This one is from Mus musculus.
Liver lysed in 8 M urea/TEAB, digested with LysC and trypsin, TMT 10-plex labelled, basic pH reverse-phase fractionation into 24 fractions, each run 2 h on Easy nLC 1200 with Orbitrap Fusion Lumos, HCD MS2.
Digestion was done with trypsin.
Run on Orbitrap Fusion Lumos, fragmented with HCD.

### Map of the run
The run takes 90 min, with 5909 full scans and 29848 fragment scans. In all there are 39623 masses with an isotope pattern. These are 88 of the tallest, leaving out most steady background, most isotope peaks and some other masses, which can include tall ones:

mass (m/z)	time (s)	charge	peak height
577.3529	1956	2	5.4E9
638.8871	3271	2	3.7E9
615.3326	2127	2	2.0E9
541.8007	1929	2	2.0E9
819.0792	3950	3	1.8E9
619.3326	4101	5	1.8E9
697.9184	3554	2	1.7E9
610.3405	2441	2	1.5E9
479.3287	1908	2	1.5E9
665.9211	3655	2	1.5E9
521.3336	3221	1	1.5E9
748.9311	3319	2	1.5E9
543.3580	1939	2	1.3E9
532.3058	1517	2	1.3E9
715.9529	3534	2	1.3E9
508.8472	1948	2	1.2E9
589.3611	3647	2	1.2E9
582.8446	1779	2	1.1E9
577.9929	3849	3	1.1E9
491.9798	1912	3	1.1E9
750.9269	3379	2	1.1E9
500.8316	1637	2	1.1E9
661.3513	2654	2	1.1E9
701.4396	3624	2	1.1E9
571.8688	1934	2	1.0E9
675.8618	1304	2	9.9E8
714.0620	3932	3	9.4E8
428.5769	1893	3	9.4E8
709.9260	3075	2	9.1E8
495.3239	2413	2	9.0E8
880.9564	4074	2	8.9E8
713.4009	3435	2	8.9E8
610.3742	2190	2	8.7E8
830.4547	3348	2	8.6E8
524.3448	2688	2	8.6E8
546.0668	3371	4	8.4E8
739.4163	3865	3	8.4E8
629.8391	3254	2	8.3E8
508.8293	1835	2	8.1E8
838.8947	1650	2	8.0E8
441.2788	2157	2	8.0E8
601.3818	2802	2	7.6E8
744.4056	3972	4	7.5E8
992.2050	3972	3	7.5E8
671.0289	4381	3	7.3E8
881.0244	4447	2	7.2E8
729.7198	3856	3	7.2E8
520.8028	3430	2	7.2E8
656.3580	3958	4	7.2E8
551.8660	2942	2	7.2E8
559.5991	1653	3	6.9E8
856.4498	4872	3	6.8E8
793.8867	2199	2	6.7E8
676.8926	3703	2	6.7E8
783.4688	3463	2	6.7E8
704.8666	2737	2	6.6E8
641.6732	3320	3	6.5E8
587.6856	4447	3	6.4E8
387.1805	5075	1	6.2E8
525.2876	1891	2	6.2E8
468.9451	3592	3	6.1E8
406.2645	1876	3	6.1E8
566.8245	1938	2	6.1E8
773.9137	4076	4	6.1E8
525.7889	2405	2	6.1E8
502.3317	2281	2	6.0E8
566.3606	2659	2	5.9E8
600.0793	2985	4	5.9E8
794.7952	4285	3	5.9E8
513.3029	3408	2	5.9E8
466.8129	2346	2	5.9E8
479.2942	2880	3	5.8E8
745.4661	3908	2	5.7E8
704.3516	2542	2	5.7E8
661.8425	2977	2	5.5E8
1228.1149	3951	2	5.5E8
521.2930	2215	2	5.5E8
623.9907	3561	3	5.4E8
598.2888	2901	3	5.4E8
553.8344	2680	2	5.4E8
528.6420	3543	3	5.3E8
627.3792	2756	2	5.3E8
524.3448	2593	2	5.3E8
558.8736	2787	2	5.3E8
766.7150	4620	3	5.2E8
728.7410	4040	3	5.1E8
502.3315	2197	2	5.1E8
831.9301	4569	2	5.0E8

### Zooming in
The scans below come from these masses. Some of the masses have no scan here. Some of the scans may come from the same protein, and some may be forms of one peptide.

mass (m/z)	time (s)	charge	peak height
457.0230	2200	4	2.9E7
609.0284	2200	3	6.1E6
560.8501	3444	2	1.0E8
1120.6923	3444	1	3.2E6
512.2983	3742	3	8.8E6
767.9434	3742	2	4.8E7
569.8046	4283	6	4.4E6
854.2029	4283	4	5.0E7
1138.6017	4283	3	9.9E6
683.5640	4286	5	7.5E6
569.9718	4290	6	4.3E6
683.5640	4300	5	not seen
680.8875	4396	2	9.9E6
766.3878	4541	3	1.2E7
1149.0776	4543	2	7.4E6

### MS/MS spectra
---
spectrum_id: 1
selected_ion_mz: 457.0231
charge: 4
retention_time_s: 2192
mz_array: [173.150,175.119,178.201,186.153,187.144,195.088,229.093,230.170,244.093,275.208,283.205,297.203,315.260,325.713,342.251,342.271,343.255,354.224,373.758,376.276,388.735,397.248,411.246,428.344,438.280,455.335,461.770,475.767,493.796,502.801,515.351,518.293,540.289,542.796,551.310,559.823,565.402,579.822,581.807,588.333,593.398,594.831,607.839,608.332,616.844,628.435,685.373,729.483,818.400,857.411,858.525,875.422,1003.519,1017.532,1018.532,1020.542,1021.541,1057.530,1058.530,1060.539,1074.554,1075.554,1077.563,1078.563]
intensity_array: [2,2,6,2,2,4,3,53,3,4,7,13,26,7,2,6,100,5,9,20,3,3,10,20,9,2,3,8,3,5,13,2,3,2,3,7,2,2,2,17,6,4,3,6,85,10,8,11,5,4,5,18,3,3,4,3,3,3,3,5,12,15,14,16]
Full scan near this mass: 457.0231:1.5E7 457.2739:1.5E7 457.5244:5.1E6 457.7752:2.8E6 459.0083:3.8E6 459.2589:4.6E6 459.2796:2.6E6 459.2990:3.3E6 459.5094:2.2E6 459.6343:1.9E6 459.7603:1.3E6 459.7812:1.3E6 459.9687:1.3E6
Matches:
1. (tmt)-LIHGGNEETLRK(tmt): 99%
From: Carnitine O-palmitoyltransferase 2, mitochondrial (Cpt2, P52825)
Fragment annotation: 376.28 is y(1) | 373.76 is y(4)^2 | 438.28 is y(5)^2 | 502.80 is y(6)^2 | 559.82 is y(7)^2 | 588.33 is y(8)^2 | 616.84 is y(9)^2 | 685.37 is y(10)^2 | 343.26 is b(1) | 593.40 is b(3) | 297.20 is b(3)^2 | 325.71 is b(4)^2 | 354.22 is b(5)^2 | 411.25 is b(6)^2 | 475.77 is b(7)^2 | 540.29 is b(8)^2 | 515.35 is y(2)-NH3 | 628.44 is y(3)-NH3 | 729.48 is y(4)-NH3 | 858.53 is y(5)-NH3 | 493.80 is y(6)-H2O^2 | 551.31 is y(7)-NH3^2 | 579.82 is y(8)-NH3^2 | 607.84 is y(9)-H2O^2 | 608.33 is y(9)-NH3^2 | 581.81 is b(9)-H2O^2 | 315.26 is a(1) | 428.34 is a(2) | 565.40 is a(3) | 195.09 is internal-HG | 229.09 is internal-GGN | 244.09 is internal-NE | 230.17 is cleaved tag

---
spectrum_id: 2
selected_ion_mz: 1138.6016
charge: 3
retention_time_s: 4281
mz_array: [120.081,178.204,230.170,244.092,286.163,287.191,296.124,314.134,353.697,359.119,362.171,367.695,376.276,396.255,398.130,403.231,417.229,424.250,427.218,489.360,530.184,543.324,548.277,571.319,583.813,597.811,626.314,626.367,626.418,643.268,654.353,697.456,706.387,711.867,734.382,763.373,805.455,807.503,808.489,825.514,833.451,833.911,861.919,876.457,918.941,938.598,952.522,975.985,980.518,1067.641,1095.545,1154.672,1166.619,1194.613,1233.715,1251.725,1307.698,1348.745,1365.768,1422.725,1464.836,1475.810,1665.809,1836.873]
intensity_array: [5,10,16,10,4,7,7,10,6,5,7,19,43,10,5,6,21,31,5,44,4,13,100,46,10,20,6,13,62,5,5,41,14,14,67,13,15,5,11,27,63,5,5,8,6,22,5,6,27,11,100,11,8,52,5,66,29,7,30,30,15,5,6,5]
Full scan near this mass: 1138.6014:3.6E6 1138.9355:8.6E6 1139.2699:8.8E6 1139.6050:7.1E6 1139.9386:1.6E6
Matches:
1. (tmt)-GHFYVFDVLDQDGNIVNPSEIQAHLK(tmt): 99%
From: Carnitine O-palmitoyltransferase 2, mitochondrial (Cpt2, P52825)
Fragment annotation: 376.28 is y(1) | 489.36 is y(2) | 626.42 is y(3) | 697.46 is y(4) | 825.51 is y(5) | 938.60 is y(6) | 1067.64 is y(7) | 1154.67 is y(8) | 1251.73 is y(9) | 626.37 is y(9)^2 | 1365.77 is y(10) | 1464.84 is y(11) | 287.19 is b(1) | 424.25 is b(2) | 571.32 is b(3) | 286.16 is b(3)^2 | 734.38 is b(4) | 367.70 is b(4)^2 | 833.45 is b(5) | 417.23 is b(5)^2 | 980.52 is b(6) | 1095.55 is b(7) | 548.28 is b(7)^2 | 1194.61 is b(8) | 597.81 is b(8)^2 | 1307.70 is b(9) | 654.35 is b(9)^2 | 1422.73 is b(10) | 711.87 is b(10)^2 | 1665.81 is b(12) | 861.92 is b(13)^2 | 1836.87 is b(14) | 918.94 is b(14)^2 | 808.49 is y(5)-NH3 | 1233.72 is y(9)-H2O | 1348.75 is y(10)-NH3 | 396.26 is a(2) | 543.32 is a(3) | 706.39 is a(4) | 805.46 is a(5) | 952.52 is a(6) | 1166.62 is a(8) | 244.09 is internal-DQ | 296.12 is internal-PSE-H2O | 314.13 is internal-PSE | 359.12 is internal-DQD | 362.17 is internal-VFD | 427.22 is internal-PSEI | 626.31 is internal-PSEIQA | 120.08 is imm F | 230.17 is cleaved tag

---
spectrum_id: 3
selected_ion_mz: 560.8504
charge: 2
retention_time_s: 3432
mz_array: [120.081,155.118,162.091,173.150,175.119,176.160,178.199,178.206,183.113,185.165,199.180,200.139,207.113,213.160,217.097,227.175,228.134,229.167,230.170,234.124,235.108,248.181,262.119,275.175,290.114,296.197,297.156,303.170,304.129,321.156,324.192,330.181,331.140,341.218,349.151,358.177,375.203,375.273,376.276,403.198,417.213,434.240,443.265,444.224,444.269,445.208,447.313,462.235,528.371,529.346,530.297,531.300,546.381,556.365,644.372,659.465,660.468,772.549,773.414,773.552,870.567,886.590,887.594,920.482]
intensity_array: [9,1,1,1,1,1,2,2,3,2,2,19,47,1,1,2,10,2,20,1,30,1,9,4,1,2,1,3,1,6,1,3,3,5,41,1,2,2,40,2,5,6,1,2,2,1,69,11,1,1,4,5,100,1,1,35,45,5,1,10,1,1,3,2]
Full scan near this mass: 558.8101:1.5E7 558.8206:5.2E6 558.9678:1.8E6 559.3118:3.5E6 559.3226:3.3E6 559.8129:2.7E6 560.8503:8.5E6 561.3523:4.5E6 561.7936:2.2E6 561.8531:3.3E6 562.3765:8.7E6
Matches:
1. SFNLIVAK(tmt): 99%
From: Carnitine O-palmitoyltransferase 2, mitochondrial (Cpt2, P52825)
Fragment annotation: 376.28 is y(1) | 447.31 is y(2) | 546.38 is y(3) | 659.47 is y(4) | 772.55 is y(5) | 886.59 is y(6) | 235.11 is b(2) | 349.15 is b(3) | 462.24 is b(4) | 528.37 is y(3)-H2O | 217.10 is b(2)-H2O | 331.14 is b(3)-H2O | 444.22 is b(4)-H2O | 445.21 is b(4)-NH3 | 207.11 is a(2) | 321.16 is a(3) | 434.24 is a(4) | 185.17 is internal-IV-CO | 199.18 is internal-LI-CO | 200.14 is internal-NL-CO | 213.16 is internal-IV | 227.18 is internal-LI | 228.13 is internal-NL | 234.12 is internal-FN-CO | 262.12 is internal-FN | 341.22 is internal-NLI | 375.20 is internal-FNL | 120.08 is imm F | 230.17 is cleaved tag

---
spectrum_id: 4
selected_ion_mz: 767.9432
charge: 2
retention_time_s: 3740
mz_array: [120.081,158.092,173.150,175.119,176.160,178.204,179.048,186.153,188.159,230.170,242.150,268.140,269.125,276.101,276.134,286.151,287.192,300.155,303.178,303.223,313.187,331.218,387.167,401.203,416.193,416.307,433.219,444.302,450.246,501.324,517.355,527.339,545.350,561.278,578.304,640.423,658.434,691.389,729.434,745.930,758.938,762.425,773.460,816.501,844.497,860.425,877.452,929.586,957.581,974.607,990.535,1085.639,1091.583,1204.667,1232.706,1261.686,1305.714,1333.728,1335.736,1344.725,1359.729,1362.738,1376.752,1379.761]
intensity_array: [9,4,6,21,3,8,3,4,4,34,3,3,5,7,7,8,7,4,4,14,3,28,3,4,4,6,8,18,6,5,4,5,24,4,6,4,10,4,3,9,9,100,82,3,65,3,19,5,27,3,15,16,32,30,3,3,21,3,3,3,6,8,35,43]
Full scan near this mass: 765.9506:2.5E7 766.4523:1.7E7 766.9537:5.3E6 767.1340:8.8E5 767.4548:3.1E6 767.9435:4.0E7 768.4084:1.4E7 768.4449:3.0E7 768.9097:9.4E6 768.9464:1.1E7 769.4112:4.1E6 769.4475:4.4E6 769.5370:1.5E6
Matches:
1. (tmt)-TLTIDAIQFQR: 99%
From: Carnitine O-palmitoyltransferase 2, mitochondrial (Cpt2, P52825)
Fragment annotation: 175.12 is y(1) | 303.18 is y(2) | 450.25 is y(3) | 578.30 is y(4) | 691.39 is y(5) | 762.43 is y(6) | 877.45 is y(7) | 990.54 is y(8) | 1091.58 is y(9) | 1204.67 is y(10) | 331.22 is b(1) | 444.30 is b(2) | 545.35 is b(3) | 658.43 is b(4) | 773.46 is b(5) | 844.50 is b(6) | 957.58 is b(7) | 1085.64 is b(8) | 1232.71 is b(9) | 158.09 is y(1)-NH3 | 286.15 is y(2)-NH3 | 433.22 is y(3)-NH3 | 561.28 is y(4)-NH3 | 860.43 is y(7)-NH3 | 527.34 is b(3)-H2O | 640.42 is b(4)-H2O | 303.22 is a(1) | 416.31 is a(2) | 517.36 is a(3) | 816.50 is a(6) | 929.59 is a(7) | 758.94 is precursor-H2O^2 | 242.15 is internal-IQ | 276.13 is internal-QF | 300.16 is internal-IDA | 313.19 is internal-AIQ | 401.20 is internal-TIDA | 120.08 is imm F | 230.17 is cleaved tag

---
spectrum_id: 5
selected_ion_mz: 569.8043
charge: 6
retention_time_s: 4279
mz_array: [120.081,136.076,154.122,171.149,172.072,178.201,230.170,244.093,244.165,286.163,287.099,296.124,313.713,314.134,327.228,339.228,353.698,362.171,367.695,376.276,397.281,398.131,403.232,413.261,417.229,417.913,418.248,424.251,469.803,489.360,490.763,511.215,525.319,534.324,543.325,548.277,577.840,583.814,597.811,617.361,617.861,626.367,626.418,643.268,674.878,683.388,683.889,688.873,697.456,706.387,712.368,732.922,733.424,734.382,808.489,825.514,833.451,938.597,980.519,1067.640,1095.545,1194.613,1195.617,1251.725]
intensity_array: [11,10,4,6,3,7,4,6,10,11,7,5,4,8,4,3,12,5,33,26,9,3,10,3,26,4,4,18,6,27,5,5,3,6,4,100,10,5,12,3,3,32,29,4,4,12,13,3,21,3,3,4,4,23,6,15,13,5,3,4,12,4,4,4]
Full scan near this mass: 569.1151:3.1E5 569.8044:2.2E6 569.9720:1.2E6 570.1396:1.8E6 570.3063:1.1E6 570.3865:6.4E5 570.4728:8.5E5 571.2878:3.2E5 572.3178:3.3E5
Same neutral mass as scan 2, in a different charge state and at about the same time. Shared peaks include that scan's y(2), y(3), y(4), y(5), y(6), y(7), y(9) and y(9)^2.
Matches:
1. (tmt)-GHFYVFDVLDQDGNIVNPSEIQAHLK(tmt): 99%
From: Carnitine O-palmitoyltransferase 2, mitochondrial (Cpt2, P52825)
Fragment annotation: 376.28 is y(1) | 489.36 is y(2) | 626.42 is y(3) | 313.71 is y(3)^2 | 697.46 is y(4) | 825.51 is y(5) | 413.26 is y(5)^2 | 938.60 is y(6) | 469.80 is y(6)^2 | 1067.64 is y(7) | 534.32 is y(7)^2 | 577.84 is y(8)^2 | 1251.73 is y(9) | 626.37 is y(9)^2 | 417.91 is y(9)^3 | 683.39 is y(10)^2 | 732.92 is y(11)^2 | 424.25 is b(2) | 286.16 is b(3)^2 | 734.38 is b(4) | 367.70 is b(4)^2 | 833.45 is b(5) | 417.23 is b(5)^2 | 980.52 is b(6) | 490.76 is b(6)^2 | 1095.55 is b(7) | 548.28 is b(7)^2 | 1194.61 is b(8) | 597.81 is b(8)^2 | 808.49 is y(5)-NH3 | 525.32 is y(7)-H2O^2 | 617.36 is y(9)-H2O^2 | 674.88 is y(10)-NH3^2 | 543.33 is a(3) | 706.39 is a(4) | 172.07 is internal-GN | 244.09 is internal-DQ | 287.10 is internal-DGN | 296.12 is internal-PSE-H2O | 314.13 is internal-PSE | 362.17 is internal-VFD | 120.08 is imm F | 136.08 is imm Y | 230.17 is cleaved tag | 418.25 is y(9)^3+i | 617.86 is y(9)-H2O^2+i | 683.89 is y(10)^2+i | 733.42 is y(11)^2+i | 1195.62 is b(8)+i

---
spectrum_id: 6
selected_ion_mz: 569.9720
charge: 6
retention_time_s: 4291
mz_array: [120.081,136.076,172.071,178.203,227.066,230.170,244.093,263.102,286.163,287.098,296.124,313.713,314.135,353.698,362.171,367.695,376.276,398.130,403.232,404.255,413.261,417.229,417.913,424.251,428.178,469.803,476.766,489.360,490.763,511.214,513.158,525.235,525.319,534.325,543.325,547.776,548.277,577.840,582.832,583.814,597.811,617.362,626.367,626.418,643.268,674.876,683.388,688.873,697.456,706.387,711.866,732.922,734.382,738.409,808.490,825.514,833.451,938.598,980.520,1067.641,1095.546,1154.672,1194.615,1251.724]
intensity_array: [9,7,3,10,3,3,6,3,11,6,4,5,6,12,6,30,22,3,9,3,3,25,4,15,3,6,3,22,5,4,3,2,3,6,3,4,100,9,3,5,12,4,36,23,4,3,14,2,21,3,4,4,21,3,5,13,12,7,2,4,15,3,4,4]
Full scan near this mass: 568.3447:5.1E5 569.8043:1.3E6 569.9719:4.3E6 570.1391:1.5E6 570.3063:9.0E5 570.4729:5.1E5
Matches:
1. (tmt)-GHFYVFDVLDQDGNIVNPSEIQAHLK(tmt) selected as M+1: 99%
From: Carnitine O-palmitoyltransferase 2, mitochondrial (Cpt2, P52825)
Fragment annotation: 376.28 is y(1) | 489.36 is y(2) | 626.42 is y(3) | 313.71 is y(3)^2 | 697.46 is y(4) | 825.51 is y(5) | 413.26 is y(5)^2 | 938.60 is y(6) | 469.80 is y(6)^2 | 1067.64 is y(7) | 534.33 is y(7)^2 | 1154.67 is y(8) | 577.84 is y(8)^2 | 1251.72 is y(9) | 626.37 is y(9)^2 | 417.91 is y(9)^3 | 683.39 is y(10)^2 | 732.92 is y(11)^2 | 424.25 is b(2) | 286.16 is b(3)^2 | 734.38 is b(4) | 367.70 is b(4)^2 | 833.45 is b(5) | 417.23 is b(5)^2 | 980.52 is b(6) | 490.76 is b(6)^2 | 1095.55 is b(7) | 548.28 is b(7)^2 | 1194.62 is b(8) | 597.81 is b(8)^2 | 711.87 is b(10)^2 | 808.49 is y(5)-NH3 | 525.32 is y(7)-H2O^2 | 617.36 is y(9)-H2O^2 | 674.88 is y(10)-NH3^2 | 543.33 is a(3) | 706.39 is a(4) | 172.07 is internal-GN | 244.09 is internal-DQ | 263.10 is internal-FD | 287.10 is internal-DGN | 296.12 is internal-PSE-H2O | 314.14 is internal-PSE | 362.17 is internal-VFD | 428.18 is internal-NPSE | 525.24 is internal-YVFD | 120.08 is imm F | 136.08 is imm Y | 230.17 is cleaved tag

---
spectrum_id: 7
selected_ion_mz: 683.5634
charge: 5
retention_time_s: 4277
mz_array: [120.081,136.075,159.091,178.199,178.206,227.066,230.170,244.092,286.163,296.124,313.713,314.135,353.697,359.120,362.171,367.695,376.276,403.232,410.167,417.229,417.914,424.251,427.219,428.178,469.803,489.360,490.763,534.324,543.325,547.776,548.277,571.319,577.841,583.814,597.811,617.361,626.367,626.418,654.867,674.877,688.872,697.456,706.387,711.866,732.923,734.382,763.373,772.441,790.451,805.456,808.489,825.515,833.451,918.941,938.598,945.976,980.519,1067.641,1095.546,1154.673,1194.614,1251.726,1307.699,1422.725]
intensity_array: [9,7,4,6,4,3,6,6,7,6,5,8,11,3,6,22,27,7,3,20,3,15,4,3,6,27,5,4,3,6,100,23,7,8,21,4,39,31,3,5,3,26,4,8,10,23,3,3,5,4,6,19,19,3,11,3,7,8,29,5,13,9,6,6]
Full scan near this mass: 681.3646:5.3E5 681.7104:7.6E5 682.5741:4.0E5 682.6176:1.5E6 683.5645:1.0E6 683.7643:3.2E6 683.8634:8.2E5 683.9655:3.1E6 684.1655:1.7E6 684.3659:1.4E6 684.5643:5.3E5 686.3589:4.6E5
Same neutral mass as scan 5, in a different charge state and at about the same time. Recurring here: that scan's y(6)^2, y(7), y(7)^2, y(8)^2, y(9), y(9)^2, y(9)^3 and y(11)^2.
Matches:
1. (tmt)-GHFYVFDVLDQDGNIVNPSEIQAHLK(tmt): 99%
From: Carnitine O-palmitoyltransferase 2, mitochondrial (Cpt2, P52825)
Fragment annotation: 376.28 is y(1) | 489.36 is y(2) | 626.42 is y(3) | 313.71 is y(3)^2 | 697.46 is y(4) | 825.52 is y(5) | 938.60 is y(6) | 469.80 is y(6)^2 | 1067.64 is y(7) | 534.32 is y(7)^2 | 1154.67 is y(8) | 577.84 is y(8)^2 | 1251.73 is y(9) | 626.37 is y(9)^2 | 417.91 is y(9)^3 | 732.92 is y(11)^2 | 424.25 is b(2) | 571.32 is b(3) | 286.16 is b(3)^2 | 734.38 is b(4) | 367.70 is b(4)^2 | 833.45 is b(5) | 417.23 is b(5)^2 | 980.52 is b(6) | 490.76 is b(6)^2 | 1095.55 is b(7) | 548.28 is b(7)^2 | 1194.61 is b(8) | 597.81 is b(8)^2 | 1307.70 is b(9) | 1422.73 is b(10) | 711.87 is b(10)^2 | 918.94 is b(14)^2 | 808.49 is y(5)-NH3 | 617.36 is y(9)-H2O^2 | 674.88 is y(10)-NH3^2 | 543.33 is a(3) | 706.39 is a(4) | 805.46 is a(5) | 244.09 is internal-DQ | 296.12 is internal-PSE-H2O | 314.14 is internal-PSE | 359.12 is internal-DQD | 362.17 is internal-VFD | 427.22 is internal-PSEI | 428.18 is internal-NPSE | 120.08 is imm F | 136.08 is imm Y | 230.17 is cleaved tag

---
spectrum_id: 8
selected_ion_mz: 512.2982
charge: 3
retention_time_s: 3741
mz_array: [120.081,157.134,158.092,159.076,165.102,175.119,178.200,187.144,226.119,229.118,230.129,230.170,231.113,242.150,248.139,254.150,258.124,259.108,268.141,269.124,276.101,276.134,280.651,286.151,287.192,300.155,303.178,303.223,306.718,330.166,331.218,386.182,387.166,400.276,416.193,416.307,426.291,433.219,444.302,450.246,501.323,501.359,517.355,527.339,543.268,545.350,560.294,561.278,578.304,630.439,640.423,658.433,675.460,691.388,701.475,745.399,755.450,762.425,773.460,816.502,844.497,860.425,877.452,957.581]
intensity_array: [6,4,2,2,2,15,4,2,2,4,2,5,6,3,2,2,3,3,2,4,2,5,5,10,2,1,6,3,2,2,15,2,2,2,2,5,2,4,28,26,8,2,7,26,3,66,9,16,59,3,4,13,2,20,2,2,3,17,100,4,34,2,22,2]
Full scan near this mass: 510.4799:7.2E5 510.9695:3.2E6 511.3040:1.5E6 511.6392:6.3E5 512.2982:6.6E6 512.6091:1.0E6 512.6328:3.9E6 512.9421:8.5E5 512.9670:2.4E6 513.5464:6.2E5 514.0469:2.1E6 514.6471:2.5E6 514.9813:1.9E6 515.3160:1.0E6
The same neutral mass as scan 4, in a different charge state and at about the same time. The peaks in common include that scan's b(7), y(1), y(2), y(3), y(4), y(5), y(6) and y(7).
Matches:
1. (tmt)-TLTIDAIQFQR: 99%
From: Carnitine O-palmitoyltransferase 2, mitochondrial (Cpt2, P52825)
Fragment annotation: 175.12 is y(1) | 303.18 is y(2) | 450.25 is y(3) | 578.30 is y(4) | 691.39 is y(5) | 762.43 is y(6) | 877.45 is y(7) | 331.22 is b(1) | 444.30 is b(2) | 545.35 is b(3) | 658.43 is b(4) | 773.46 is b(5) | 844.50 is b(6) | 957.58 is b(7) | 158.09 is y(1)-NH3 | 286.15 is y(2)-NH3 | 433.22 is y(3)-NH3 | 560.29 is y(4)-H2O | 561.28 is y(4)-NH3 | 745.40 is y(6)-NH3 | 860.43 is y(7)-NH3 | 426.29 is b(2)-H2O | 527.34 is b(3)-H2O | 640.42 is b(4)-H2O | 755.45 is b(5)-H2O | 303.22 is a(1) | 416.31 is a(2) | 517.36 is a(3) | 630.44 is a(4) | 816.50 is a(6) | 229.12 is internal-ID | 242.15 is internal-IQ | 248.14 is internal-QF-CO | 276.13 is internal-QF | 300.16 is internal-IDA | 330.17 is internal-TID | 120.08 is imm F | 230.17 is cleaved tag

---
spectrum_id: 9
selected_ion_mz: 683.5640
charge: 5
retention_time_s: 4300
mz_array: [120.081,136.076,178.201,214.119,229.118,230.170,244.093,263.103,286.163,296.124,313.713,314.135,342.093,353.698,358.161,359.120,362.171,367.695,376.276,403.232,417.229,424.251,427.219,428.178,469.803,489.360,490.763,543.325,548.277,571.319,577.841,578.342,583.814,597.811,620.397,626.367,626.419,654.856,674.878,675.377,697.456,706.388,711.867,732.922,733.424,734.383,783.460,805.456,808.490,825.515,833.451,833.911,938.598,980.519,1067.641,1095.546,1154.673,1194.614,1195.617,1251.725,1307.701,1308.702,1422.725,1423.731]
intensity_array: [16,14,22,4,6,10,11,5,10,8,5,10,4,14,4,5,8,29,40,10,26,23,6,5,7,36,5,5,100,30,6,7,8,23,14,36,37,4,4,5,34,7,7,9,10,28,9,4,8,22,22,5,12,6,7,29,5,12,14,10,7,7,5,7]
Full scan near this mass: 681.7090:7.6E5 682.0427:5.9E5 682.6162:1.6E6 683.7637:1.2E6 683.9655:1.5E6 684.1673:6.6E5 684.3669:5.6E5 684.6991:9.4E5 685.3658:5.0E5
Same neutral mass as scan 2, in a different charge state and at about the same time. Shared peaks include that scan's y(3), y(4), y(5), y(6), y(7), y(8), y(9) and y(9)^2.
Matches:
1. (tmt)-GHFYVFDVLDQDGNIVNPSEIQAHLK(tmt): 99%
From: Carnitine O-palmitoyltransferase 2, mitochondrial (Cpt2, P52825)
Fragment annotation: 376.28 is y(1) | 489.36 is y(2) | 626.42 is y(3) | 313.71 is y(3)^2 | 697.46 is y(4) | 825.52 is y(5) | 938.60 is y(6) | 469.80 is y(6)^2 | 1067.64 is y(7) | 1154.67 is y(8) | 577.84 is y(8)^2 | 1251.73 is y(9) | 626.37 is y(9)^2 | 732.92 is y(11)^2 | 424.25 is b(2) | 571.32 is b(3) | 286.16 is b(3)^2 | 734.38 is b(4) | 367.70 is b(4)^2 | 833.45 is b(5) | 417.23 is b(5)^2 | 980.52 is b(6) | 490.76 is b(6)^2 | 1095.55 is b(7) | 548.28 is b(7)^2 | 1194.61 is b(8) | 597.81 is b(8)^2 | 1307.70 is b(9) | 1422.73 is b(10) | 711.87 is b(10)^2 | 808.49 is y(5)-NH3 | 674.88 is y(10)-NH3^2 | 543.33 is a(3) | 706.39 is a(4) | 805.46 is a(5) | 214.12 is internal-VN | 229.12 is internal-LD | 244.09 is internal-DQ | 263.10 is internal-FD | 296.12 is internal-PSE-H2O | 314.14 is internal-PSE | 359.12 is internal-DQD | 362.17 is internal-VFD | 427.22 is internal-PSEI | 428.18 is internal-NPSE | 120.08 is imm F | 136.08 is imm Y | 230.17 is cleaved tag | 578.34 is y(8)^2+i | 675.38 is y(10)-NH3^2+i | 733.42 is y(11)^2+i | 1195.62 is b(8)+i | 1308.70 is b(9)+i | 1423.73 is b(10)+i

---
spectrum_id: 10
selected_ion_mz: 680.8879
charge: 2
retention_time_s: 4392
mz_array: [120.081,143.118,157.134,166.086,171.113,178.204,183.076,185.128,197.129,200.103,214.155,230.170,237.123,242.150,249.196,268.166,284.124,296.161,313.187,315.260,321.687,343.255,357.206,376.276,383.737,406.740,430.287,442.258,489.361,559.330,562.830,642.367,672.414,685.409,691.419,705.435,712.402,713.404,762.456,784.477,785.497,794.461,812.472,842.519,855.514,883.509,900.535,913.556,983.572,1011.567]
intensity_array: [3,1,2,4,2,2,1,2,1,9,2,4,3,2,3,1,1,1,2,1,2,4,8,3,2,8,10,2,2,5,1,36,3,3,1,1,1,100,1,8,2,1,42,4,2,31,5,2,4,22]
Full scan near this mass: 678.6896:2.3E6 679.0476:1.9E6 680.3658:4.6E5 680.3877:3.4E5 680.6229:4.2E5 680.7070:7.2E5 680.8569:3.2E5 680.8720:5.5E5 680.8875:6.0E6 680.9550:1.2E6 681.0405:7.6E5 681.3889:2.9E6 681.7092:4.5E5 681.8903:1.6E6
Matches:
1. (tmt)-LSPDAVAQLAF: 99%
From: Carnitine O-palmitoyltransferase 2, mitochondrial (Cpt2, P52825)
Fragment annotation: 166.09 is y(1) | 237.12 is y(2) | 343.26 is b(1) | 430.29 is b(2) | 642.37 is b(4) | 713.40 is b(5) | 812.47 is b(6) | 883.51 is b(7) | 1011.57 is b(8) | 794.46 is b(6)-H2O | 315.26 is a(1) | 685.41 is a(5) | 784.48 is a(6) | 855.51 is a(7) | 983.57 is a(8) | 143.12 is internal-AV-CO | 157.13 is internal-LA-CO | 171.11 is internal-AV | 185.13 is internal-LA | 200.10 is internal-AQ | 214.16 is internal-QL-CO | 242.15 is internal-QL | 284.12 is internal-PDA | 313.19 is internal-AQL | 120.08 is imm F | 230.17 is cleaved tag

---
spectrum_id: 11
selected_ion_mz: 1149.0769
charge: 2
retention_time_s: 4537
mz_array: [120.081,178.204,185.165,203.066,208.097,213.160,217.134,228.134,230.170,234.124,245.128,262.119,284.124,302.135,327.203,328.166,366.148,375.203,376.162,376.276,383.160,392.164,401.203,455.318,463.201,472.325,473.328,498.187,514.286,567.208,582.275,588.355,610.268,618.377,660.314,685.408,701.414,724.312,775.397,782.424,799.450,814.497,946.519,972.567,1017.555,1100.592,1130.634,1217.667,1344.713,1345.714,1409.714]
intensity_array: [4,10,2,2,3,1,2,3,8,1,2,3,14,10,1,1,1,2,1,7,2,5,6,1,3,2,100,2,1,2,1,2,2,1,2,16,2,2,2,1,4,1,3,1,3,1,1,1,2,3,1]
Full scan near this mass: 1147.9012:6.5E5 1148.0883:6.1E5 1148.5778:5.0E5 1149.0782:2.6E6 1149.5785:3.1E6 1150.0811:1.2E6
Matches:
1. DSVVLNFNPFM(ox)AFNPDPK(tmt): 98%
From: Carnitine O-palmitoyltransferase 2, mitochondrial (Cpt2, P52825)
Fragment annotation: 376.28 is y(1) | 473.33 is y(2) | 588.36 is y(3) | 685.41 is y(4) | 799.45 is y(5) | 946.52 is y(6) | 1017.56 is y(7) | 203.07 is b(2) | 302.14 is b(3) | 401.20 is b(4) | 514.29 is b(5) | 775.40 is b(7) | 455.32 is y(2)-H2O | 782.42 is y(5)-NH3 | 1100.59 is y(8)-CH4SO | 1344.71 is y(10)-CH4SO | 284.12 is b(3)-H2O | 185.17 is internal-VL-CO | 213.16 is internal-VL | 217.13 is internal-PF-CO | 228.13 is internal-LN | 234.12 is internal-NF-CO | 245.13 is internal-PF | 262.12 is internal-NF | 327.20 is internal-VLN | 366.15 is internal-FM(ox)A | 375.20 is internal-LNF | 376.16 is internal-NFN | 392.16 is internal-PFM(ox) | 463.20 is internal-PFM(ox)A | 610.27 is internal-PFM(ox)AF | 724.31 is internal-PFM(ox)AFN | 120.08 is imm F | 230.17 is cleaved tag | 1345.71 is y(10)-CH4SO+i

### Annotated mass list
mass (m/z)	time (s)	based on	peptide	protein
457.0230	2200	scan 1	(tmt)-LIHGGNEETLRK(tmt)	Cpt2
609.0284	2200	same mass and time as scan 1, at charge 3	(tmt)-LIHGGNEETLRK(tmt)	Cpt2
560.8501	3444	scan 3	SFNLIVAK(tmt)	Cpt2
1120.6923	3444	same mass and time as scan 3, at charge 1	SFNLIVAK(tmt)	Cpt2
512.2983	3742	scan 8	(tmt)-TLTIDAIQFQR	Cpt2
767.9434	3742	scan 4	(tmt)-TLTIDAIQFQR	Cpt2
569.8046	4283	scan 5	(tmt)-GHFYVFDVLDQDGNIVNPSEIQAHLK(tmt)	Cpt2
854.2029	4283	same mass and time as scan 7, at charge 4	(tmt)-GHFYVFDVLDQDGNIVNPSEIQAHLK(tmt)	Cpt2
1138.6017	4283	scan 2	(tmt)-GHFYVFDVLDQDGNIVNPSEIQAHLK(tmt)	Cpt2
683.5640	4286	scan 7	(tmt)-GHFYVFDVLDQDGNIVNPSEIQAHLK(tmt)	Cpt2
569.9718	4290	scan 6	(tmt)-GHFYVFDVLDQDGNIVNPSEIQAHLK(tmt) selected as M+1	Cpt2
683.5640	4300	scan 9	(tmt)-GHFYVFDVLDQDGNIVNPSEIQAHLK(tmt)	Cpt2
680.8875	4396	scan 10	(tmt)-LSPDAVAQLAF	Cpt2
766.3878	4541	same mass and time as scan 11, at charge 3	DSVVLNFNPFM(ox)AFNPDPK(tmt)	Cpt2
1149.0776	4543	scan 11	DSVVLNFNPFM(ox)AFNPDPK(tmt)	Cpt2

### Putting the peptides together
- Scans 1, 2, 3, 4, 5, 6, 7, 8, 9, 10 and 11: 6 peptides of Carnitine O-palmitoyltransferase 2, mitochondrial (Cpt2, P52825). These scans cover residues 125-142, 249-274, 306-317, 355-362, 440-450 and 461-471 of its 658 residues.